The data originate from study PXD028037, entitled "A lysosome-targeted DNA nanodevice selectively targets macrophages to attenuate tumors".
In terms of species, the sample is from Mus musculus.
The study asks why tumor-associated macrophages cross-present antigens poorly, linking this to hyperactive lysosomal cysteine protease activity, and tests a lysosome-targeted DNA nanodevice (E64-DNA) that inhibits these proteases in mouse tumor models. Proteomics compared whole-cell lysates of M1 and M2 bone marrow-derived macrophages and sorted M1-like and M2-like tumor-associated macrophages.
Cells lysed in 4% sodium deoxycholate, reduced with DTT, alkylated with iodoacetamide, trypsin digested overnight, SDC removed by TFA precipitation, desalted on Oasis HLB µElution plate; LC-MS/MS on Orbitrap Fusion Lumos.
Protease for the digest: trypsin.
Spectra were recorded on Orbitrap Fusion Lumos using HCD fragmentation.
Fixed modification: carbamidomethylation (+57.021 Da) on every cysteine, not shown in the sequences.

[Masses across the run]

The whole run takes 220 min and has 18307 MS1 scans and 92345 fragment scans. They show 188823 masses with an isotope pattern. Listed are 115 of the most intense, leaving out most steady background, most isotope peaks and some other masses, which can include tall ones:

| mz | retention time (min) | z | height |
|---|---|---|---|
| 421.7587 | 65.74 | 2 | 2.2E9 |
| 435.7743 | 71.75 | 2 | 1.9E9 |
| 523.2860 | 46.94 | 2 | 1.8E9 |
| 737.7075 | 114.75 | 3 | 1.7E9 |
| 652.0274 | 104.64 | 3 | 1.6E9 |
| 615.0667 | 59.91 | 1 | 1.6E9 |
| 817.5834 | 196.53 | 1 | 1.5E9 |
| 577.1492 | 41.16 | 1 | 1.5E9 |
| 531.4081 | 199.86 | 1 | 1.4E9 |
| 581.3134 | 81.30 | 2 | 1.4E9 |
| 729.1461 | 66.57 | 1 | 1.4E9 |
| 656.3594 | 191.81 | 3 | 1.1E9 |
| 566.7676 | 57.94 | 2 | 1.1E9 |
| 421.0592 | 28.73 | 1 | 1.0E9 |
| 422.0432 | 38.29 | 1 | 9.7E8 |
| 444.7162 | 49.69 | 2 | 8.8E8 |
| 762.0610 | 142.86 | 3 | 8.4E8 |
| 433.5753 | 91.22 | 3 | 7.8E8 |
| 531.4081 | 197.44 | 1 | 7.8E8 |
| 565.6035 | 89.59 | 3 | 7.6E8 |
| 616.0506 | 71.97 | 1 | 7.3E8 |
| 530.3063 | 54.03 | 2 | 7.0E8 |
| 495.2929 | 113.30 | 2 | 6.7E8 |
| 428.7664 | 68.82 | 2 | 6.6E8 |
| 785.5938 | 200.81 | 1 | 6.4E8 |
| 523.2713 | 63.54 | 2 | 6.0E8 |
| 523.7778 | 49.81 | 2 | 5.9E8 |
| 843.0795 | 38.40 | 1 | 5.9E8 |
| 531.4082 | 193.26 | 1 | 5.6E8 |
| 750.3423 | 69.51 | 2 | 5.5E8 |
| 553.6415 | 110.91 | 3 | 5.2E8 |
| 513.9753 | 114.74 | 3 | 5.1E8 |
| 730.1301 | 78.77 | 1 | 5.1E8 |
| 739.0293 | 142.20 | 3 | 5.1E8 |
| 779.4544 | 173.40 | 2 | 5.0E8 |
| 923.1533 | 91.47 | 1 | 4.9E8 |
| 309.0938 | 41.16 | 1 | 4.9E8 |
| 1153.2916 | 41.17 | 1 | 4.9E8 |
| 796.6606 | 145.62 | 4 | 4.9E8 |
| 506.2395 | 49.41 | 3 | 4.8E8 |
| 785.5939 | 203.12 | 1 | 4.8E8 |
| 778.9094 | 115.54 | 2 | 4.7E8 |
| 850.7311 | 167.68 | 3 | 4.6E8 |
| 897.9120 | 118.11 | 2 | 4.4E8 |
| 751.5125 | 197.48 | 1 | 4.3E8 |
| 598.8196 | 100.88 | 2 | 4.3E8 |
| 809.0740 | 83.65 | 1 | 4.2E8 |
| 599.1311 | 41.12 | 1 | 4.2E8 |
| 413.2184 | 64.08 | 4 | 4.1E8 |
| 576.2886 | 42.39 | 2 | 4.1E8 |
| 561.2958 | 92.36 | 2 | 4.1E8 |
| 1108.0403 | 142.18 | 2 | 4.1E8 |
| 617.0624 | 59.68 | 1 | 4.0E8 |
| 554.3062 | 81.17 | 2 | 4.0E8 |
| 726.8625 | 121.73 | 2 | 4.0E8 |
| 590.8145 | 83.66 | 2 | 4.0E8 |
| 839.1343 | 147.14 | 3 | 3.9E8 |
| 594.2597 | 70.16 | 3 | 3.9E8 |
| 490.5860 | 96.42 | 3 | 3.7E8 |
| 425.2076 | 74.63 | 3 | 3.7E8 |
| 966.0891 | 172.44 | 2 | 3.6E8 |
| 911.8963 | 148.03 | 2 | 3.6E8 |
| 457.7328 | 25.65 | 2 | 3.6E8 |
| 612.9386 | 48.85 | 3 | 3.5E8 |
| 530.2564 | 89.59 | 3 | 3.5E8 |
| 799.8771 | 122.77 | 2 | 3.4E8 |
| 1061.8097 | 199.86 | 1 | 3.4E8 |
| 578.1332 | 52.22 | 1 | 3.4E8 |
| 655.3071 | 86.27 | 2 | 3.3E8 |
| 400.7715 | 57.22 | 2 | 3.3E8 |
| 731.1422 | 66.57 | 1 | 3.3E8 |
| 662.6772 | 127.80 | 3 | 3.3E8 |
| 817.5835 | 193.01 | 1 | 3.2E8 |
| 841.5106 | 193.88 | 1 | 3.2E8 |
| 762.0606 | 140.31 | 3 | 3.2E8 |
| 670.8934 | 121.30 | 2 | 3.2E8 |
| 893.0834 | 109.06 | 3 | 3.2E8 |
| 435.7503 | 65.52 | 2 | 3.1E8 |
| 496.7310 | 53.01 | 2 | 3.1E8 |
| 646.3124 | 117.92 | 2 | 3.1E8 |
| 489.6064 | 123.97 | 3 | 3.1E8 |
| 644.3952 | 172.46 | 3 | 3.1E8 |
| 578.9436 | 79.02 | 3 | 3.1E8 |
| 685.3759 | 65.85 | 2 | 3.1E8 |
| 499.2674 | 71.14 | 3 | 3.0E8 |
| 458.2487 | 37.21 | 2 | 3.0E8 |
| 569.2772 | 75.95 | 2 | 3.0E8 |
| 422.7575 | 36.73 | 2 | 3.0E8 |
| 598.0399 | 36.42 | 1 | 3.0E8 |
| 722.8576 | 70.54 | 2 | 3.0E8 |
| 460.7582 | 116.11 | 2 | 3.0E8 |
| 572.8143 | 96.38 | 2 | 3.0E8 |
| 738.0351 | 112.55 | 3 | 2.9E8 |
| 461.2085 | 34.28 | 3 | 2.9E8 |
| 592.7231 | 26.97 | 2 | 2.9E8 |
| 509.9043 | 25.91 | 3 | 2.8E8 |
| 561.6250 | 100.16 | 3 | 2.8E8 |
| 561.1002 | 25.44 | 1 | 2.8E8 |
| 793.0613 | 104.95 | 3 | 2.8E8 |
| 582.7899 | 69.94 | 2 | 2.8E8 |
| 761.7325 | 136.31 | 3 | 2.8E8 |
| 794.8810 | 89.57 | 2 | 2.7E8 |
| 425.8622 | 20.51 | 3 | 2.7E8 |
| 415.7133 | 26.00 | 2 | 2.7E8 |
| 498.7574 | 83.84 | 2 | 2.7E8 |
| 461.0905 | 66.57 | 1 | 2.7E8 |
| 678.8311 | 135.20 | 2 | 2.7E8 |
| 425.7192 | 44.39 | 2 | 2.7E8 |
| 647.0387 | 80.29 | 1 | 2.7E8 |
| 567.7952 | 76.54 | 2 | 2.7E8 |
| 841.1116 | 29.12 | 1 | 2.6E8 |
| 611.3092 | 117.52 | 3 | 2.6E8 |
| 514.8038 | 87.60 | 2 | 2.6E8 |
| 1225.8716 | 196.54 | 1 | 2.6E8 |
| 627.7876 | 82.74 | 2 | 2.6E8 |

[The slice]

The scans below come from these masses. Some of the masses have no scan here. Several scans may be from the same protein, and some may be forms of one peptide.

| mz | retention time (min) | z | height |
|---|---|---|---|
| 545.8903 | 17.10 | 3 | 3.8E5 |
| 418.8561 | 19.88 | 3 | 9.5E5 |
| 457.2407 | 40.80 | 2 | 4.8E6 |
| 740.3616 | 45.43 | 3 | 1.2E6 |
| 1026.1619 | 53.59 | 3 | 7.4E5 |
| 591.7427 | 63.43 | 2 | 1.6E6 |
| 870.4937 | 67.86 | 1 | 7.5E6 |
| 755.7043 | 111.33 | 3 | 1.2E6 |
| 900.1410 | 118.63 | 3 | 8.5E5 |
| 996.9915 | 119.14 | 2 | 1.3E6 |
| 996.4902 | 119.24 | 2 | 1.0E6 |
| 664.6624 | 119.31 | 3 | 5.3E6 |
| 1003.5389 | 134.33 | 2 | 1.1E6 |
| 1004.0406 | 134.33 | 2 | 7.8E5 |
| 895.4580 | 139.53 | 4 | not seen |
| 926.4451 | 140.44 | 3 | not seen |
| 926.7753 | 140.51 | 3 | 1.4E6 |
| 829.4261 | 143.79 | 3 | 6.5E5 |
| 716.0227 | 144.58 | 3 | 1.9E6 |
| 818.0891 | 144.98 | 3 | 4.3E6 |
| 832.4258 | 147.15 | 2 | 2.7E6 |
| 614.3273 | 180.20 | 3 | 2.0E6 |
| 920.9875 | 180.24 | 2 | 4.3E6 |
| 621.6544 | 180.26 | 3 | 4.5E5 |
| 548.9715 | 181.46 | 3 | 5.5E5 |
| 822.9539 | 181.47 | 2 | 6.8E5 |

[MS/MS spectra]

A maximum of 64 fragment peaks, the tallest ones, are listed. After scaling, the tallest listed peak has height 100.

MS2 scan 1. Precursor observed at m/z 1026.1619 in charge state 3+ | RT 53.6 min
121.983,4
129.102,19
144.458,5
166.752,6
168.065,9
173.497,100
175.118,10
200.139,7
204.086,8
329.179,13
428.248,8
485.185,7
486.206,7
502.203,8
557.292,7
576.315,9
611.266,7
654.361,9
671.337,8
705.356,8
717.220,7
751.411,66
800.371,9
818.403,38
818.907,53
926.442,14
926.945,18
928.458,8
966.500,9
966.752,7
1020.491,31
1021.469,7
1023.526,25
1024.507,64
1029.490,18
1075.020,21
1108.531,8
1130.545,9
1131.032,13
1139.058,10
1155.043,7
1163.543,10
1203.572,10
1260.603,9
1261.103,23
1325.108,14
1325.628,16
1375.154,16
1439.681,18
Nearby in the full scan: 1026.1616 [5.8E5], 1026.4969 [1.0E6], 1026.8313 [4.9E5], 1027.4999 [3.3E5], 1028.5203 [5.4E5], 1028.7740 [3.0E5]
Candidate: AKEVENEQTPVSEPEEEKGSQPGPPVER
Confidence in the match: 99%
Protein: Band 4.1-like protein 2 (Epb41l2, O70318)
Explained peaks:
751.411 → y7
1024.507 → y19 2+
818.907 → y15 2+ isotope
818.403 → y15 2+
1020.491 → prec-NH3 3+
1023.526 → y10
1261.103 → y23 2+ isotope
1075.020 → y20 2+
926.945 → y17 2+ isotope
1029.490 → b9
1325.108 → y24 2+
926.442 → y17 2+
329.179 → b3
1163.543 → b21 2+
175.118 → y1
1203.572 → y22 2+
1139.058 → y21 2+
966.500 → y9
800.371 → b7
654.361 → y6
1130.545 → y21-NH3 2+
1260.603 → y23 2+
576.315 → y11 2+
671.337 → b6
1108.531 → b10-H2O
705.356 → y13 2+
428.248 → b4
1155.043 → b21-NH3 2+
485.185 → int(EPEE)
200.139 → b2
557.292 → b5

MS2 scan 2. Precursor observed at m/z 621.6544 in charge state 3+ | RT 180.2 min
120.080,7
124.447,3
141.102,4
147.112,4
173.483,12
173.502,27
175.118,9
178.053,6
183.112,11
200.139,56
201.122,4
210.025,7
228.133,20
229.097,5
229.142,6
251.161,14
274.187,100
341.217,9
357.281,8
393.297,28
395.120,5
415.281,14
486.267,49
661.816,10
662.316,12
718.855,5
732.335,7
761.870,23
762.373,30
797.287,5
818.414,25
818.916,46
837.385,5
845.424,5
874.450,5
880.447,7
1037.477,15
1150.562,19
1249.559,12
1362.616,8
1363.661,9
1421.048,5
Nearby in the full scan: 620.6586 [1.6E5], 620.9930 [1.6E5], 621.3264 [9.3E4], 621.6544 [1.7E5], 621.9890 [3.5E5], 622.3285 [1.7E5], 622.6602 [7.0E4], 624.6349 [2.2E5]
Candidate: none found

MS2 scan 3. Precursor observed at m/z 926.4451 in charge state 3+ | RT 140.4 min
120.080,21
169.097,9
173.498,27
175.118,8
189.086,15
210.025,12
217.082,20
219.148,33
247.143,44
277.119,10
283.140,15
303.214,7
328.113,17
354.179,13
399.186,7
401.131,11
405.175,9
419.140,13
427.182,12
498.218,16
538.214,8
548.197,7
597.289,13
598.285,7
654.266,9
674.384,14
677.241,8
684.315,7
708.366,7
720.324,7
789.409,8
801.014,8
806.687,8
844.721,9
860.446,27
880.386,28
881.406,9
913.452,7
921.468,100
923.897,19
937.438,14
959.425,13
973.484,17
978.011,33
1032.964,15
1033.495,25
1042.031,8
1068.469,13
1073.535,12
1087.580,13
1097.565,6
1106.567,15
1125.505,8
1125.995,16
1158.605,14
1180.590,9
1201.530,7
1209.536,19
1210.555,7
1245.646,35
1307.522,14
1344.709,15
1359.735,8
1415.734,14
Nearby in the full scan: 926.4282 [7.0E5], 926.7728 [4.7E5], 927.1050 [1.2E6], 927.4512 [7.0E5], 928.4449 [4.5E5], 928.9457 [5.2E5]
Candidate: SESDFEQLPDDVAVSANIADIEEKR
Confidence in the match: 99%
Protein: Neutrophil cytosol factor 4 (Ncf4, P97369)
Explained peaks:
921.468 → y17 2+
1245.646 → y11
978.011 → y18 2+
860.446 → y7
120.080 → imm(F)
217.082 → b2
328.113 → int(PDD)
498.218 → int(PDDVA)
1106.567 → y20 2+
1344.709 → y12
189.086 → a2
1158.605 → y10
1415.734 → y13
674.384 → y5
419.140 → b4
597.289 → int(PDDVAV)
1087.580 → y9
427.182 → int(PDDV)
401.131 → b4-H2O
277.119 → int(FE)
405.175 → int(FEQ)
789.409 → y6
677.241 → b6-H2O
1042.031 → y19 2+
175.118 → y1
708.366 → y13 2+
548.197 → b5-H2O
303.214 → y2
1097.565 → y20-H2O 2+

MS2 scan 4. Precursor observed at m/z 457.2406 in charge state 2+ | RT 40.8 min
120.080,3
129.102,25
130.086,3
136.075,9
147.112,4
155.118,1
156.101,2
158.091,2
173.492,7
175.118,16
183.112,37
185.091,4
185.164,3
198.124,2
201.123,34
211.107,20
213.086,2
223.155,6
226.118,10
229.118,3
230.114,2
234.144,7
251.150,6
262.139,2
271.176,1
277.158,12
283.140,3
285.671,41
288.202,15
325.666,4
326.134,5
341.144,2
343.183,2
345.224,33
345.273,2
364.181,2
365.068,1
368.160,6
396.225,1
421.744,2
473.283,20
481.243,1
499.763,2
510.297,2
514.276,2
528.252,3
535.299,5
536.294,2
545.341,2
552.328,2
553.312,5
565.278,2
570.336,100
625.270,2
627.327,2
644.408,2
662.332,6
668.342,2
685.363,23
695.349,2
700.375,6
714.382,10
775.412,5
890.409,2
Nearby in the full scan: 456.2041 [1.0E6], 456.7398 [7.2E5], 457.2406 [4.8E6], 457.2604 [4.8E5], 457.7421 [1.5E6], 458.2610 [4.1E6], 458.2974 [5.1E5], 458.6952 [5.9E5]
Candidate: EVDPQGLR
Confidence in the match: 99%
Protein: Dynamin-2 (Dnm2, P39054) (or a close relative)
Explained peaks:
570.336 → y5
285.671 → y5 2+
201.123 → a2
345.224 → y3
685.363 → y6
473.283 → y4
211.107 → b2-H2O
175.118 → y1
288.202 → y2
277.158 → y5-NH3 2+
226.118 → int(PQ)
326.134 → b3-H2O
553.312 → y5-NH3
185.091 → int(DP-CO)
229.118 → b2
283.140 → int(PQG)
343.183 → y6 2+
158.091 → y1-NH3
213.086 → int(DP)
668.342 → y6-NH3
198.124 → int(PQ-CO)
341.144 → int(DPQ)
396.225 → int(PQGL)
271.176 → y2-NH3

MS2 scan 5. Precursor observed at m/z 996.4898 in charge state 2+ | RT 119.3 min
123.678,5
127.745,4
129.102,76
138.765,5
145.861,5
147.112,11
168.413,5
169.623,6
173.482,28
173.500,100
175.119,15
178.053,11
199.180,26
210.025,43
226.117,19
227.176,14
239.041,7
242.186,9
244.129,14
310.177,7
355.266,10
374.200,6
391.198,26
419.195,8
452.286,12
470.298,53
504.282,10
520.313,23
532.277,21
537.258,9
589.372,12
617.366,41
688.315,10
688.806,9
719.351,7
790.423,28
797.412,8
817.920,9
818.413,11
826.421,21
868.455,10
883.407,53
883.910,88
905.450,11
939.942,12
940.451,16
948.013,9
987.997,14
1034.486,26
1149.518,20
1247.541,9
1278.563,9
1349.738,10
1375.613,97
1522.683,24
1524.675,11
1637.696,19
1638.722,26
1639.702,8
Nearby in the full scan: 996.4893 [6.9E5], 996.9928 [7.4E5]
Candidate: ILKDFPEDEDTTNWLR
Confidence in the match: 99%
Protein: Neutrophil cytosol factor 4 (Ncf4, P97369)
Explained peaks:
1375.613 → y11
883.910 → y14 2+ isotope
883.407 → y14 2+
470.298 → b4
617.366 → b5
790.423 → y6
1034.486 → y8
199.180 → a2
391.198 → int(KDF)
1522.683 → y12
1149.518 → y9
1637.696 → y13
940.451 → y15 2+ isotope
175.119 → y1
244.129 → int(KD)
227.176 → b2
939.942 → y15 2+
452.286 → b4-H2O
589.372 → a5
905.450 → y7
355.266 → b3
688.315 → y11 2+
504.282 → int(LKDF)
1278.563 → y10
242.186 → int(LK)

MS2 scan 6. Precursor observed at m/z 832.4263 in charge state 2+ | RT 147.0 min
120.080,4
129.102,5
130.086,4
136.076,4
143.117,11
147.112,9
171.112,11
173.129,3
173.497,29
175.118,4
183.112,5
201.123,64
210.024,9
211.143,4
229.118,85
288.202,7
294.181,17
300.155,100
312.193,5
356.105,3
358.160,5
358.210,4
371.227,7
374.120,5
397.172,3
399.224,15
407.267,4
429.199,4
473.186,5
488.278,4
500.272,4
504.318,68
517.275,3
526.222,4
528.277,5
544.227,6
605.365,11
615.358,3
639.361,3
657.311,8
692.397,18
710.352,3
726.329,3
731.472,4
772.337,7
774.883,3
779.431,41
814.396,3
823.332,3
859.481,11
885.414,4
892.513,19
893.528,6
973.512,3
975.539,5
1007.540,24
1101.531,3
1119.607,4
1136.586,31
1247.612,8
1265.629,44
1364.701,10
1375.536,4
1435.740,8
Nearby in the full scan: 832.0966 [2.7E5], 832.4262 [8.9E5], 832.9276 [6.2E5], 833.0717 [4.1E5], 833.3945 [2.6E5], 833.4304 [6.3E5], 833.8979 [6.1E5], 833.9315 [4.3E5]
Candidate: DIAVEEDLSSTPLFK
Confidence in the match: 99%
Protein: Neutrophil cytosol factor 4 (Ncf4, P97369)
Explained peaks:
300.155 → b3
229.118 → b2
504.318 → y4
201.123 → a2
1265.629 → y11
779.431 → y7
1136.586 → y10
1007.540 → y9
892.513 → y8
692.397 → y6
294.181 → y2
399.224 → b4
171.112 → int(AV)
605.365 → y5
143.117 → int(AV-CO)
1364.701 → y12
147.112 → y1
1247.612 → y11-H2O
657.311 → b6
1435.740 → y13
371.227 → a4
772.337 → b7
129.102 → y1-H2O
358.160 → int(VEE)
473.186 → int(VEED)
312.193 → int(TPL)
374.120 → int(EED)
885.414 → b8
120.080 → imm(F)
130.086 → y1-NH3
211.143 → int(PL)
429.199 → int(AVEE)
358.210 → int(PLF)
407.267 → y3

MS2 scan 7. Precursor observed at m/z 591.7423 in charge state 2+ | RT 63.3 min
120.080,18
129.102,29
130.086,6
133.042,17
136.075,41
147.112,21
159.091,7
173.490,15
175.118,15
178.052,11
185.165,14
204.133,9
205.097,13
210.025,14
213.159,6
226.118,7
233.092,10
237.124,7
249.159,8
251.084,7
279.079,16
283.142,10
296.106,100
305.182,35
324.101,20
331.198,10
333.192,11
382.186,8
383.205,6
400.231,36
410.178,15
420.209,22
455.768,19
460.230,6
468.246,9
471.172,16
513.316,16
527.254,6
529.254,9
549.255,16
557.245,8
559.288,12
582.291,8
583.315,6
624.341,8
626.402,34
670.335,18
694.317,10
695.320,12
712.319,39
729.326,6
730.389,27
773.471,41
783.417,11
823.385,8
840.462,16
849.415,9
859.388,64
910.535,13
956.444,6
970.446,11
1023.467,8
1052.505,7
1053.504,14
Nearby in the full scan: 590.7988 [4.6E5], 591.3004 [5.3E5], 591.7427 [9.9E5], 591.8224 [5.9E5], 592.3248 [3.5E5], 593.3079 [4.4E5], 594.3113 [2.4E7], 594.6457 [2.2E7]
Candidate: CYFYEDTGK
Confidence in the match: 99%
Protein: Neutrophil cytosol factor 4 (Ncf4, P97369)
Explained peaks:
296.106 → a2
859.388 → y7
136.075 → imm(Y)
712.319 → y6
305.182 → y3
129.102 → y1-H2O
420.209 → y4
147.112 → y1
324.101 → b2
120.080 → imm(F)
133.042 → a1
549.255 → y5
471.172 → b3
694.317 → y6-H2O
204.133 → y2
130.086 → y1-NH3

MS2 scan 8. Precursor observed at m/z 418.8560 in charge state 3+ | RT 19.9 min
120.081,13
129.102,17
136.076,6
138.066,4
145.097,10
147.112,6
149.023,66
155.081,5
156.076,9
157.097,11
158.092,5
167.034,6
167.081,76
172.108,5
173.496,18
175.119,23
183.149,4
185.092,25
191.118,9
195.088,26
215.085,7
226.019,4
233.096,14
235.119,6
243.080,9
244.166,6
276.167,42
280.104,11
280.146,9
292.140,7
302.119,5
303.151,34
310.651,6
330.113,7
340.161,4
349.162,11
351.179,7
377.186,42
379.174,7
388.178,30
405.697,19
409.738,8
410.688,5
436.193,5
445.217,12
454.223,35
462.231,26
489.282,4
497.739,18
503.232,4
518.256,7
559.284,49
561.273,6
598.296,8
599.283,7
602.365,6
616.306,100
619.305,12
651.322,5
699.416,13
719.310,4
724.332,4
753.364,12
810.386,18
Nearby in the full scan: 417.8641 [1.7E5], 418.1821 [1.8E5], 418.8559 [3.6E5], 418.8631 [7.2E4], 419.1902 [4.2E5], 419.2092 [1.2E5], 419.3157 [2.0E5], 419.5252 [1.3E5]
Candidate: EMSPGHGPGETR
Confidence in the match: 99%
Protein: Band 4.1-like protein 2 (Epb41l2, O70318)
Explained peaks:
616.306 → y6
167.081 → int(SP-H2O)
559.284 → y5
377.186 → y7 2+
276.167 → y2
454.223 → y9 2+
303.151 → y9 3+
195.088 → int(GH)
462.231 → y4
185.092 → int(SP)
175.119 → y1
405.697 → y8 2+
497.739 → y10 2+
810.386 → y8
233.096 → a2
445.217 → y9-H2O 2+
753.364 → y7
157.097 → int(SP-CO)
349.162 → int(PGHG)
280.146 → y5 2+
243.080 → b2-H2O
598.296 → y6-H2O
599.283 → y6-NH3
330.113 → b3-H2O
379.174 → int(SPGH)
292.140 → int(PGH)
158.092 → y1-NH3
155.081 → int(PG)

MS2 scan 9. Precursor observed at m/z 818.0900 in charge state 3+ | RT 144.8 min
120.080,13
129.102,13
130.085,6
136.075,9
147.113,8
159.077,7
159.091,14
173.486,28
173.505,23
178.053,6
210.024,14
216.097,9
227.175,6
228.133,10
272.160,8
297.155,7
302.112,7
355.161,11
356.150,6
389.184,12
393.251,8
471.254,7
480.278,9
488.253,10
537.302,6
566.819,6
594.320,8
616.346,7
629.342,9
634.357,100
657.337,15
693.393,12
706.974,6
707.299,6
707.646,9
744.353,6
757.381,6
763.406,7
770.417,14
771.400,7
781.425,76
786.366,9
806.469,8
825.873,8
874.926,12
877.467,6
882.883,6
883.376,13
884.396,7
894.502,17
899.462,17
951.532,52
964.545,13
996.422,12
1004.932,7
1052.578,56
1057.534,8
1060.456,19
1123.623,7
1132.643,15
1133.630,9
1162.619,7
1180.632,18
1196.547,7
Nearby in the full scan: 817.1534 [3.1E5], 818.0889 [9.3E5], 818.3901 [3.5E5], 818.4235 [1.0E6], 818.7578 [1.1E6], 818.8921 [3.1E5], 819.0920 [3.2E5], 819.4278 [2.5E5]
Candidate: INKDWLEGTSQGATGIFPGSFVK
Confidence in the match: 99%
Protein: Neutrophil cytosol factor 4 (Ncf4, P97369)
Explained peaks:
634.357 → y6
781.425 → y7
1052.578 → y10
951.532 → y9
1180.632 → y12
899.462 → b7
894.502 → y8
657.337 → b5
159.091 → imm(W)
770.417 → b6
129.102 → y1-H2O
120.080 → imm(F)
389.184 → int(FPGS)
488.253 → int(PGSFV)
228.133 → b2
629.342 → a5
216.097 → int(SQ)
480.278 → y4
1057.534 → b9
147.113 → y1
272.160 → int(TGI)
393.251 → y3
471.254 → b4
302.112 → int(DW)
763.406 → y7-H2O
1123.623 → y11
616.346 → y6-H2O
159.077 → int(GT)
1162.619 → y12-H2O
877.467 → y8-NH3
537.302 → y5
130.085 → y1-NH3

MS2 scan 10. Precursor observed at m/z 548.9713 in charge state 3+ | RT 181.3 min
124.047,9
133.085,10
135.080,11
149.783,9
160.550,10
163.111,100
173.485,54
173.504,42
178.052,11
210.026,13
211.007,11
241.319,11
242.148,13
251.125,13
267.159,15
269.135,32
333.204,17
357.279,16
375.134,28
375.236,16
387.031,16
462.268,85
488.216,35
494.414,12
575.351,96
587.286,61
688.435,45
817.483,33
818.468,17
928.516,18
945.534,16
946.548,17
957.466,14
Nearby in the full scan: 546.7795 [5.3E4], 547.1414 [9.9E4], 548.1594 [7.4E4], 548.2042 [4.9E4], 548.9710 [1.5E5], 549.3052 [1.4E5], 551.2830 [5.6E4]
Candidate: CVDLVIQELISTVR
Confidence in the match: 99%
Protein: Dynamin-2 (Dnm2, P39054)
Explained peaks:
575.351 → y5
462.268 → y4
587.286 → b5
688.435 → y6
488.216 → b4
817.483 → y7
375.134 → b3
928.516 → y8-NH3
945.534 → y8
375.236 → y3
957.466 → b8
242.148 → int(IQ)

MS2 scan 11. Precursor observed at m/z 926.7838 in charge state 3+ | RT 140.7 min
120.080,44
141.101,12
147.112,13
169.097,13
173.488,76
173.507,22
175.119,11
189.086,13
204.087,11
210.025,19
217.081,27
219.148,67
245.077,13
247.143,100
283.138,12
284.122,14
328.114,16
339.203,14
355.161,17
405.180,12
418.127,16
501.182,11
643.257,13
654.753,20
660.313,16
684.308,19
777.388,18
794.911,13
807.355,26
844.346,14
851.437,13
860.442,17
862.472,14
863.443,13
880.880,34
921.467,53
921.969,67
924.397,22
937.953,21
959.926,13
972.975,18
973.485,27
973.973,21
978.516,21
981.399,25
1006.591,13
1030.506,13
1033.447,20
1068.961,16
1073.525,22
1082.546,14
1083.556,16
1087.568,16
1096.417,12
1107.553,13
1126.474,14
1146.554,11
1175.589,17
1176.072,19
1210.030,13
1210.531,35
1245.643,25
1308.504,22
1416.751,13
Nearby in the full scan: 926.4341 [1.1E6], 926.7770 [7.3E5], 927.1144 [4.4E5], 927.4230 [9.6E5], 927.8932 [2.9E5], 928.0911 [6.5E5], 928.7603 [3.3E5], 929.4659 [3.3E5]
Candidate: SESDFEQLPDDVAVSANIADIEEKR selected as M+1
Confidence in the match: 60%
Protein: Neutrophil cytosol factor 4 (Ncf4, P97369), if the peptide is right
Explained peaks:
921.969 → y17 2+ isotope
921.467 → y17 2+
120.080 → imm(F)
217.081 → b2
1245.643 → y11
1033.447 → b9
860.442 → y7
1087.568 → y9
189.086 → a2
175.119 → y1

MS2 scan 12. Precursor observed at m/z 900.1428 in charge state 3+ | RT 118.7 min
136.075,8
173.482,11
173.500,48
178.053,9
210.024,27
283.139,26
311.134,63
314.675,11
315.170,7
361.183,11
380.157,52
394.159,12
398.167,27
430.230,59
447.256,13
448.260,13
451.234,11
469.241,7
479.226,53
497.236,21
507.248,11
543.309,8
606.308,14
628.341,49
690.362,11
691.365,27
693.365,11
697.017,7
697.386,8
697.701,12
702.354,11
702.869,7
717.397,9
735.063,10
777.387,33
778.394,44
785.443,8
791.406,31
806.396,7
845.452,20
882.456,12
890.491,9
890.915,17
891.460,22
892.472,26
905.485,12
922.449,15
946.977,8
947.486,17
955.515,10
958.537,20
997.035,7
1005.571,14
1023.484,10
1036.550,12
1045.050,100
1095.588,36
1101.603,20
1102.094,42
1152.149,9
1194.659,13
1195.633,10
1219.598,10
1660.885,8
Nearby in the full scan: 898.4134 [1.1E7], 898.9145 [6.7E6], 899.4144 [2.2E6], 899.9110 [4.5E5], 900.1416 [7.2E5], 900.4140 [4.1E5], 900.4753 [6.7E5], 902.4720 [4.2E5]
Candidate: (-17.03)-QAGASVLPVETEAQEHVVAQKLPGEK
Confidence in the match: 90%
Protein: Band 4.1-like protein 2 (Epb41l2, O70318)
Explained peaks:
1045.050 → y19 2+
311.134 → b4
430.230 → y4
479.226 → b6-H2O
380.157 → b5-H2O
398.167 → b5
283.139 → a4
497.236 → b6
1101.603 → y20 2+
947.486 → y17 2+ isotope
1194.659 → y22 2+
1036.550 → b11
882.456 → y16 2+
1219.598 → b13-NH3
946.977 → y17 2+
543.309 → y5
469.241 → a6
315.170 → y3-H2O
Further peaks fit a co-eluting peptide: TEYLVVHLQGSLVEGR, 2+, precursor 900.49. Ions: y3 361.183, b3 394.159, b4 507.248, y8 845.452, y9 958.537, y10 1095.588

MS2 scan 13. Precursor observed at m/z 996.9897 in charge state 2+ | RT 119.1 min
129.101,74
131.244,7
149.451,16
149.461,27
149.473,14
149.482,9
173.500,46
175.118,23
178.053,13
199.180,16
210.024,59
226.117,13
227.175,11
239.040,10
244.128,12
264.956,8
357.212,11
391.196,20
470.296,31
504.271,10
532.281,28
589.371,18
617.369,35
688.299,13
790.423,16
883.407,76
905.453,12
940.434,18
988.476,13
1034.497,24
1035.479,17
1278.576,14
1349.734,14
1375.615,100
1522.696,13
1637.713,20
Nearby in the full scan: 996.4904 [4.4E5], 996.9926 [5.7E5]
Candidate: ILKDFPEDEDTTNWLR selected as M+1
Confidence in the match: 99%
Protein: Neutrophil cytosol factor 4 (Ncf4, P97369)
Explained peaks:
1375.615 → y11
883.407 → y14 2+
617.369 → b5
470.296 → b4
1034.497 → y8
175.118 → y1
1637.713 → y13
391.196 → int(KDF)
589.371 → a5
790.423 → y6
199.180 → a2
1278.576 → y10
1522.696 → y12
688.299 → y11 2+
905.453 → y7
244.128 → int(KD)
357.212 → int(LKD)
227.175 → b2

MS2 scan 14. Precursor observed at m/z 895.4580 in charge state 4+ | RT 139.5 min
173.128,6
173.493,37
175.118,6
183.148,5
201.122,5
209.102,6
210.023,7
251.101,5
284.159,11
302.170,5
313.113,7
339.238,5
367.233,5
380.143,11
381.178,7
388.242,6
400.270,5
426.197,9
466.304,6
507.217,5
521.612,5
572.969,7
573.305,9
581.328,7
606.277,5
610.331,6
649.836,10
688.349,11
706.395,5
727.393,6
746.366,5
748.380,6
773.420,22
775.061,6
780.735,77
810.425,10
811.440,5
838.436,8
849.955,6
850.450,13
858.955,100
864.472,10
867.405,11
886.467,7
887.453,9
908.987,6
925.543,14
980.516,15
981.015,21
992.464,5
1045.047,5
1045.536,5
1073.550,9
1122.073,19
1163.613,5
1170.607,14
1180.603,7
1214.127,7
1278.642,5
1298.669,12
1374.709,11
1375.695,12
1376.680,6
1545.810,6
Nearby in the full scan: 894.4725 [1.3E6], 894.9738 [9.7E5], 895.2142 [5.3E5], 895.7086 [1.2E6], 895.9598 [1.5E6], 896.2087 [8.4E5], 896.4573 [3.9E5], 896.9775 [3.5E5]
Candidate: SLDGAPIGVVDQSPPGEGSVPGPGVISYTTIQDGRR
Confidence in the match: 90%
Protein: Band 4.1-like protein 2 (Epb41l2, O70318)
Explained peaks:
858.955 → y16 2+
780.735 → y23 3+
773.420 → y14-NH3 2+
981.015 → y19 2+ isotope
1122.073 → y22 2+
980.516 → y19 2+
1170.607 → y23 2+
850.450 → y16-NH3 2+
284.159 → int(SVP)
810.425 → b9
426.197 → b5-H2O
573.305 → y16 3+ isotope
1073.550 → y21 2+
381.178 → int(PPGE)
572.969 → y16 3+
581.328 → int(PIGVVD)
1214.127 → y24 2+
466.304 → int(PIGVV)
748.380 → y22 3+
388.242 → y3
1545.810 → y14-NH3
173.128 → a2
1376.680 → y27-NH3 2+
849.955 → y16-H2O 2+
175.118 → y1
727.393 → y6-NH3
367.233 → int(PIGV)
251.101 → int(SY)
1045.047 → y20 2+
521.612 → y14 3+
201.122 → b2

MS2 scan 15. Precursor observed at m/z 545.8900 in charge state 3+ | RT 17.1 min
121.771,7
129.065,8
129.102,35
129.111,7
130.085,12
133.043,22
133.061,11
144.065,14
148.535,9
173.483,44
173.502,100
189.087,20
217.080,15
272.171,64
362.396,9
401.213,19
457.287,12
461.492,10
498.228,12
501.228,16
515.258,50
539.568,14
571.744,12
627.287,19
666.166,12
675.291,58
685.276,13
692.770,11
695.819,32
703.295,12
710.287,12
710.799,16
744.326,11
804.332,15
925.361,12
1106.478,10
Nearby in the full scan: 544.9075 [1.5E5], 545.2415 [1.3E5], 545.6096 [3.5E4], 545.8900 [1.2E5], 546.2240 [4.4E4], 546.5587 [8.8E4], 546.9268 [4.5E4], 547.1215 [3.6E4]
Candidate: DTNKDEEECNEPR
Confidence in the match: 99%
Protein: E3 ubiquitin-protein ligase HECTD1 (Hectd1, Q69ZR2)
Explained peaks:
272.171 → y2
675.291 → y5
515.258 → y4
133.043 → imm(C(cam))
189.087 → a2
401.213 → y3
804.332 → y6
217.080 → b2
685.276 → b6-H2O
498.228 → y4-NH3
710.287 → y11 2+
703.295 → b6

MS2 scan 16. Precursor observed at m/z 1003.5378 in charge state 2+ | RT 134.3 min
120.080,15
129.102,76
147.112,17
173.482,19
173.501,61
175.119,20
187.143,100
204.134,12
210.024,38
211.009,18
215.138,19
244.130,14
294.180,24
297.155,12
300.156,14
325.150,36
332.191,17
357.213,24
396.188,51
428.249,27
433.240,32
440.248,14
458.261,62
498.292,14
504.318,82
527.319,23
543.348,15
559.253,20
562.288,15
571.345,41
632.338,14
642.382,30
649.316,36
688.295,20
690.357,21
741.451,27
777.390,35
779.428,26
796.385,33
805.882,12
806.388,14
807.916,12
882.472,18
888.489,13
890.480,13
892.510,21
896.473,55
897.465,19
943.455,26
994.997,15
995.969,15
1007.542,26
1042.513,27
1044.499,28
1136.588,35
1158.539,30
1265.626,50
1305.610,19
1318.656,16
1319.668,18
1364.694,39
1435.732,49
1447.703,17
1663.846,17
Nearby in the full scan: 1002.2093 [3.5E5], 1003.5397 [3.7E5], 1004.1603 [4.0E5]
Against scan 6, the neutral mass is about 342.22 Da heavier. Shared peaks include scan 6's y4, y7, y8, y9, y10, y11, y12 and y13. Moved by the same mass: that scan's b2 to 571.345 (b5 here), b3 to 642.382 (b6 here), b4 to 741.451 (b7 here).
Candidate: TIKDIAVEEDLSSTPLFK
Confidence in the match: 99%
Protein: Neutrophil cytosol factor 4 (Ncf4, P97369)
Explained peaks:
187.143 → a2
504.318 → y4
129.102 → y1-H2O
458.261 → b4
896.473 → y16 2+
1265.626 → y11
1435.732 → y13
571.345 → b5
1364.694 → y12
1136.588 → y10
642.382 → b6
741.451 → b7
428.249 → int(KDIA)
1007.542 → y9
779.428 → y7
357.213 → int(IKD)
294.180 → y2
892.510 → y8
215.138 → b2
1663.846 → y15
147.112 → y1
543.348 → a5
120.080 → imm(F)
244.130 → int(KD)
440.248 → b4-H2O
300.156 → int(DIA)

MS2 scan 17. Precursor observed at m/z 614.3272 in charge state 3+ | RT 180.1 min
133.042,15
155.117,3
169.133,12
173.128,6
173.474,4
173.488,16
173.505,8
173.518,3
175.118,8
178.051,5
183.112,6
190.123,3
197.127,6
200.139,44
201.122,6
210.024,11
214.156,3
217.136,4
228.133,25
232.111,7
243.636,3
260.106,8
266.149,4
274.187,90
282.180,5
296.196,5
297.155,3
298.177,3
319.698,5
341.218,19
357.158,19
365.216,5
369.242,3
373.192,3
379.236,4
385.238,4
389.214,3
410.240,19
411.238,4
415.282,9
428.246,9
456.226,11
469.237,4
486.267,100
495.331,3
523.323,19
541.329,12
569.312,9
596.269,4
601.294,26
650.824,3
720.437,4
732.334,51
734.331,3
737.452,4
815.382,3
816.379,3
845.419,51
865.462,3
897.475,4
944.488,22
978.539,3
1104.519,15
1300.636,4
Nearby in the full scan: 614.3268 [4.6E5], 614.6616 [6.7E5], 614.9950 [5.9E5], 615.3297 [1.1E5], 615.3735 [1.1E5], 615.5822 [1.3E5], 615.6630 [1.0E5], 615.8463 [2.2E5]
Candidate: NLLSLPVCVLMDPDVR
Confidence in the match: 99%
Protein: Neutrophil cytosol factor 4 (Ncf4, P97369)
Explained peaks:
486.267 → y4
274.187 → y2
732.334 → y6
845.419 → y7
200.139 → a2
601.294 → y5
228.133 → b2
944.488 → y8
523.323 → b5-H2O
410.240 → b4-H2O
341.218 → b3
357.158 → int(PVC)
1104.519 → y9
133.042 → imm(C(cam))
169.133 → int(PV-CO)
541.329 → b5
456.226 → int(PVCV)
428.246 → b4
569.312 → int(PVCVL)
260.106 → int(VC)
175.118 → y1
232.111 → int(VC-CO)
173.128 → int(LS-CO)
183.112 → int(LS-H2O)
197.127 → int(PV)
201.122 → int(LS)
469.237 → y4-NH3
737.452 → b7
897.475 → b8
720.437 → b7-NH3
1300.636 → y11
373.192 → int(CVL)
650.824 → y11 2+
298.177 → int(SLP)
978.539 → b9-H2O
243.636 → y4 2+
389.214 → y3

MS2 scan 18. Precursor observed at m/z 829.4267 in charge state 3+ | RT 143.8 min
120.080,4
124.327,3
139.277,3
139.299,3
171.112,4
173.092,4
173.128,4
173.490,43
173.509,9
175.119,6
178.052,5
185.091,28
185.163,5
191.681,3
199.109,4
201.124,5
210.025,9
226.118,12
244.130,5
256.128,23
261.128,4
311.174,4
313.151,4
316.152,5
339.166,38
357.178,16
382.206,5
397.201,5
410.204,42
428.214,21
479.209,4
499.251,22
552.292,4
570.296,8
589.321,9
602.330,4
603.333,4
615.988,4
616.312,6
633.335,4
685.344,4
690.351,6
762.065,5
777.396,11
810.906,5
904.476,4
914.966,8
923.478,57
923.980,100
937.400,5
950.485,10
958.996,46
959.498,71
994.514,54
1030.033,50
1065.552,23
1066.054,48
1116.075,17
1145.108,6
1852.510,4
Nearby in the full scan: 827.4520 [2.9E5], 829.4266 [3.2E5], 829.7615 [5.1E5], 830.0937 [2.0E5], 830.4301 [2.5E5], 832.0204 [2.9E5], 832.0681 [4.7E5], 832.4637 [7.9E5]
Candidate: (+42.01)-AAATAAAAPQQLSDEELFSQLRR
Confidence in the match: 99%
Protein: Inner nuclear membrane protein Man1 (Lemd3, Q9WU40)
Explained peaks:
923.980 → y15 2+ isotope
959.498 → y16 2+ isotope
923.478 → y15 2+
1030.033 → y18 2+
1066.054 → y19 2+ isotope
958.996 → y16 2+
410.204 → b5-H2O
339.166 → b4-H2O
185.091 → b2
256.128 → b3
1065.552 → y19 2+
499.251 → b6
428.214 → b5
1116.075 → y20 2+
357.178 → b4
226.118 → int(PQ)
950.485 → y16-NH3 2+
589.321 → y9 2+
914.966 → y15-NH3 2+
690.351 → y11 2+
175.119 → y1
244.130 → int(AAT)
316.152 → int(LSD)
201.124 → int(LS)
120.080 → imm(F)
173.092 → int(AT)
311.174 → int(AAAP)
173.128 → int(LS-CO)

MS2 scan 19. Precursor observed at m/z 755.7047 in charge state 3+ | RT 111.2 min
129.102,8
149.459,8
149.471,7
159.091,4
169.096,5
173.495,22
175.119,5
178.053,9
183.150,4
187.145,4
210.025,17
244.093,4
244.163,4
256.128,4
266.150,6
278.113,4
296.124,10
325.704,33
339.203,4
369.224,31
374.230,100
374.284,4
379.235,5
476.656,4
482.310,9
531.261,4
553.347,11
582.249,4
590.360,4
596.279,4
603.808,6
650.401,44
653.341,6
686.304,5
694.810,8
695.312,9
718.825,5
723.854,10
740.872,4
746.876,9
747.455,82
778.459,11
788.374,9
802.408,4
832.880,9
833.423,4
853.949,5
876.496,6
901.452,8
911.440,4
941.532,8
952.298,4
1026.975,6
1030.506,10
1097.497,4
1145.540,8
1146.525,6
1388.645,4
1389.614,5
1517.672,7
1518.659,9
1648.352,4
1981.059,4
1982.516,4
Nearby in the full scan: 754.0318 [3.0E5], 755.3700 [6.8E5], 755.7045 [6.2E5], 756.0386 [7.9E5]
Candidate: MEPQDSSLEICVESLSSLLK
Confidence in the match: 60%
Protein: E3 ubiquitin-protein ligase HECTD1 (Hectd1, Q69ZR2), if the peptide is right
Explained peaks:
374.230 → y7 2+
747.455 → y7
1518.659 → b13
129.102 → y1-H2O
876.496 → y8
1389.614 → b12
187.145 → y3 2+

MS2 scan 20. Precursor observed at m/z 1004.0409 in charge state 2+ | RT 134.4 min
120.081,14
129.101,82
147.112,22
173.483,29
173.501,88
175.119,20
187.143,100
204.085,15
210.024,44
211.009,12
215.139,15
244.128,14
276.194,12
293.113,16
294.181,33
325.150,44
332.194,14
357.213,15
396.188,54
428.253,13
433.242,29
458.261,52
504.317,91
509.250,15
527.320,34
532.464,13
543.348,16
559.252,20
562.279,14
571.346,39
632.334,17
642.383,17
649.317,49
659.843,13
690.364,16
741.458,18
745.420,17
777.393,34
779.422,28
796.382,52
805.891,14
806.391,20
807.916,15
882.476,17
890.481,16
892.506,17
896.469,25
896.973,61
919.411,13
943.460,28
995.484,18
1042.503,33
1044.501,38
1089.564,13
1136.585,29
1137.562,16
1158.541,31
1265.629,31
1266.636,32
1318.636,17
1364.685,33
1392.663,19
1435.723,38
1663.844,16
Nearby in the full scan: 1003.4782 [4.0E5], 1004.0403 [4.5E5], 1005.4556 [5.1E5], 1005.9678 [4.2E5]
Candidate: TIKDIAVEEDLSSTPLFK selected as M+1
Confidence in the match: 99%
Protein: Neutrophil cytosol factor 4 (Ncf4, P97369)
Explained peaks:
187.143 → a2
504.317 → y4
129.101 → y1-H2O
896.973 → y16 2+ isotope
458.261 → b4
571.346 → b5
1435.723 → y13
1364.685 → y12
294.181 → y2
1266.636 → y11 isotope
1265.629 → y11
1136.585 → y10
779.422 → y7
896.469 → y16 2+
147.112 → y1
741.458 → b7
642.383 → b6
892.506 → y8
1663.844 → y15
543.348 → a5
215.139 → b2
357.213 → int(IKD)
120.081 → imm(F)
428.253 → int(KDIA)

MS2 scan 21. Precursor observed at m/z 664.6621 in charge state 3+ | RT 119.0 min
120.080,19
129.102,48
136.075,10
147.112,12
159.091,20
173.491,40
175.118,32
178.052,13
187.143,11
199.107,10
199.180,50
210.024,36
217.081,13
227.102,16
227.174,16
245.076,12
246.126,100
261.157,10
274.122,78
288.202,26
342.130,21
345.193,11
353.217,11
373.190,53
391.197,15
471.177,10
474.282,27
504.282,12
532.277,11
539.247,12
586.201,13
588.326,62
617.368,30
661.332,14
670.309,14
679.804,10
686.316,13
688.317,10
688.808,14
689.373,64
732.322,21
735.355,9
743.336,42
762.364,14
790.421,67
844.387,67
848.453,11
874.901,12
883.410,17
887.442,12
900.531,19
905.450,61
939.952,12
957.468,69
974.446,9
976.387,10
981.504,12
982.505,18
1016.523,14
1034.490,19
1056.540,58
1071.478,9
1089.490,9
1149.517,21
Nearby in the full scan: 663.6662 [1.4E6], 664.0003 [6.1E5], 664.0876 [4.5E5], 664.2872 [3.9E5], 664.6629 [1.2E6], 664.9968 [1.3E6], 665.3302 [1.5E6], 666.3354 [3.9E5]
The same neutral mass as scan 5, in a different charge state and at about the same time. Recurring here: that scan's y1, y6, y7, y8, y9, y11 2+, y14 2+ and y15 2+.
Candidate: ILKDFPEDEDTTNWLR
Confidence in the match: 99%
Protein: Neutrophil cytosol factor 4 (Ncf4, P97369)
Explained peaks:
790.421 → y6
844.387 → b14-NH3 2+
689.373 → y5
588.326 → y4
905.450 → y7
199.180 → a2
175.118 → y1
617.368 → b5
474.282 → y3
288.202 → y2
1149.517 → y9
342.130 → int(PED)
159.091 → imm(W)
1034.490 → y8
120.080 → imm(F)
883.410 → y14 2+
227.102 → int(PE)
227.174 → b2
391.197 → int(KDF)
586.201 → int(PEDED)
217.081 → int(DT)
504.282 → int(LKDF)
887.442 → y7-H2O
245.076 → int(ED)
874.901 → y14-NH3 2+
939.952 → y15 2+
345.193 → y5 2+
679.804 → y11-NH3 2+
688.317 → y11 2+
199.107 → int(PE-CO)
Further peaks fit a co-eluting peptide: CLVLTGFGGYDK, 2+, precursor 665.33. Ions: y1 147.112, b2 274.122, b3 373.190, y5 539.247, y6 686.316, y7 743.336, y9 957.468, y10 1056.540

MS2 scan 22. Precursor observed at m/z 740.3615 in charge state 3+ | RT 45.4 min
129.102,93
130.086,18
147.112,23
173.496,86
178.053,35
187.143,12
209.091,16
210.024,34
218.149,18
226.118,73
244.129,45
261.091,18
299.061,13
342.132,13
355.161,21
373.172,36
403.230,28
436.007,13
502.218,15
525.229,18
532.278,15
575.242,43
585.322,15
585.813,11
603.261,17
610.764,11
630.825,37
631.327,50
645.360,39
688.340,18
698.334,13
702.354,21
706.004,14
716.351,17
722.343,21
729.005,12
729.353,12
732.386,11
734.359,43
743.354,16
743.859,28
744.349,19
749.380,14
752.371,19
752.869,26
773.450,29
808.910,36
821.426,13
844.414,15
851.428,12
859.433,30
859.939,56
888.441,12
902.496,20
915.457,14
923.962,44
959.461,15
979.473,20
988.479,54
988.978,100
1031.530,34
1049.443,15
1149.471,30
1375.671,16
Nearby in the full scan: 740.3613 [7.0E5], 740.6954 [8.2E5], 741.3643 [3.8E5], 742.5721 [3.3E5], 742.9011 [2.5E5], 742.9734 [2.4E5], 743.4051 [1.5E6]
Candidate: DKEETIQDTQEEKLEGGAAK
Confidence in the match: 99%
Protein: Band 4.1-like protein 2 (Epb41l2, O70318)
Explained peaks:
988.978 → y18 2+ isotope
129.102 → y1-H2O
226.118 → b2-H2O
859.939 → y16 2+ isotope
988.479 → y18 2+
631.327 → y12 2+ isotope
244.129 → b2
923.962 → y17 2+
734.359 → prec-H2O 3+
645.360 → y7
630.825 → y12 2+
373.172 → b3
808.910 → y15 2+
1031.530 → y10
859.433 → y16 2+
773.450 → y8
403.230 → y5
743.859 → y14-NH3 2+
752.869 → y14 2+ isotope
147.112 → y1
355.161 → b3-H2O
979.473 → y18-H2O 2+
902.496 → y9
752.371 → y14 2+
688.340 → y13 2+
130.086 → y1-NH3
218.149 → y2
603.261 → b5
716.351 → b6
1375.671 → y13
743.354 → y14-H2O 2+
502.218 → b4
844.414 → b7
532.278 → y6
915.457 → y17-NH3 2+
698.334 → b6-H2O

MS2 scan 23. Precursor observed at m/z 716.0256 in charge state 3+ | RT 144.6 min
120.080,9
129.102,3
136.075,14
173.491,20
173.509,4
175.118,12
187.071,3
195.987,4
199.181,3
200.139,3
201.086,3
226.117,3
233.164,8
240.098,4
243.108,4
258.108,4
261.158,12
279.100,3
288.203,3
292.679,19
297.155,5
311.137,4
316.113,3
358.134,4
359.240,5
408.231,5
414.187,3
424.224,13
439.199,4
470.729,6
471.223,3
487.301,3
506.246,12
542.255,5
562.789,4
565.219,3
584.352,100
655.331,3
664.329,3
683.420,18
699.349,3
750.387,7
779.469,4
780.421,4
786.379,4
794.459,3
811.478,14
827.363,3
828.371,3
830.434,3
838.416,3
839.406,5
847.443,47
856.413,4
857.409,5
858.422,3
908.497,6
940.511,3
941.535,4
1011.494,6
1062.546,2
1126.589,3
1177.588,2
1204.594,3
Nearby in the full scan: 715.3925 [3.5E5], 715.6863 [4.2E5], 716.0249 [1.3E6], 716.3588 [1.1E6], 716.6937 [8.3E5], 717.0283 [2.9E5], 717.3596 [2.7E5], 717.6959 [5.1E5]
Candidate: IFFYQSAYDAEQVPQALR
Confidence in the match: 99%
Protein: Neutrophil cytosol factor 4 (Ncf4, P97369)
Explained peaks:
584.352 → y5
292.679 → y5 2+
683.420 → y6
811.478 → y7
136.075 → imm(Y)
261.158 → b2
175.118 → y1
120.080 → imm(F)
233.164 → a2
408.231 → b3
359.240 → y3
857.409 → b7
297.155 → int(PQA)
839.406 → b7-H2O
240.098 → int(EQ-H2O)
258.108 → int(EQ)
311.137 → int(FY)
786.379 → b6
439.199 → int(FYQ)
487.301 → y4
226.117 → int(PQ)
1126.589 → y10
187.071 → int(DA)
940.511 → y8
279.100 → int(YD)
699.349 → b5
794.459 → y7-NH3
201.086 → int(AE)
316.113 → int(DAE)
288.203 → y2

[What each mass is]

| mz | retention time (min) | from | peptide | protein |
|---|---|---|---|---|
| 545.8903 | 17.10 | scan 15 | DTNKDEEECNEPR | Hectd1 |
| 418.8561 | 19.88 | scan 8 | EMSPGHGPGETR | Epb41l2 |
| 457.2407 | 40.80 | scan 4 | EVDPQGLR | Dnm2 (or a close relative) |
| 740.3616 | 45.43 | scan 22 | DKEETIQDTQEEKLEGGAAK | Epb41l2 |
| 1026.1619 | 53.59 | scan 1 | AKEVENEQTPVSEPEEEKGSQPGPPVER | Epb41l2 |
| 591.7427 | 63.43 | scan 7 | CYFYEDTGK | Ncf4 |
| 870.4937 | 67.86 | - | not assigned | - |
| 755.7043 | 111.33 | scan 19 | MEPQDSSLEICVESLSSLLK (uncertain) | Hectd1, if the peptide is right |
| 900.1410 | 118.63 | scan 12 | (-17.03)-QAGASVLPVETEAQEHVVAQKLPGEK | Epb41l2 |
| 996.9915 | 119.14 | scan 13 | ILKDFPEDEDTTNWLR selected as M+1 | Ncf4 |
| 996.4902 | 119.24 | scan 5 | ILKDFPEDEDTTNWLR | Ncf4 |
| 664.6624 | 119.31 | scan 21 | ILKDFPEDEDTTNWLR | Ncf4 |
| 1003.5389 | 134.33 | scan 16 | TIKDIAVEEDLSSTPLFK | Ncf4 |
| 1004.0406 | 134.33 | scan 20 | TIKDIAVEEDLSSTPLFK selected as M+1 | Ncf4 |
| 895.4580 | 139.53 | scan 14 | SLDGAPIGVVDQSPPGEGSVPGPGVISYTTIQDGRR | Epb41l2 |
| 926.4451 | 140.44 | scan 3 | SESDFEQLPDDVAVSANIADIEEKR | Ncf4 |
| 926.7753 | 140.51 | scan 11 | SESDFEQLPDDVAVSANIADIEEKR selected as M+1 (uncertain) | Ncf4, if the peptide is right |
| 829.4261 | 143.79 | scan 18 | (+42.01)-AAATAAAAPQQLSDEELFSQLRR | Lemd3 |
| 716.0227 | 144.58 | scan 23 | IFFYQSAYDAEQVPQALR | Ncf4 |
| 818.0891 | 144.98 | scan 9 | INKDWLEGTSQGATGIFPGSFVK | Ncf4 |
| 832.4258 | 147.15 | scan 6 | DIAVEEDLSSTPLFK | Ncf4 |
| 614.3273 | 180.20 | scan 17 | NLLSLPVCVLMDPDVR | Ncf4 |
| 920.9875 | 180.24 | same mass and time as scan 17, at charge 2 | NLLSLPVCVLMDPDVR | Ncf4 |
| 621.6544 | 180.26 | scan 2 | not assigned | - |
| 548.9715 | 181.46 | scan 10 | CVDLVIQELISTVR | Dnm2 |
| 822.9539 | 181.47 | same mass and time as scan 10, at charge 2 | CVDLVIQELISTVR | Dnm2 |

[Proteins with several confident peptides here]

- Scans 1, 8, 12, 14 and 22: 5 peptides of Band 4.1-like protein 2 (Epb41l2, O70318). These scans cover residues 27-54, 165-184, 543-578, 696-707 and 785-810 of its 988 residues.
- Scans 3, 5, 6, 7, 9, 13, 16, 17, 20, 21 and 23: 8 peptides of Neutrophil cytosol factor 4 (Ncf4, P97369). These scans cover residues 9-33, 115-148 and 203-268 of its 339 residues. Scan 11 may belong here too.
- Scans 4 and 10: 2 peptides of Dynamin-2 (Dnm2, P39054). These scans cover residues 192-199 and 427-440 of its 870 residues. 1 of the peptides could also come from a close relative.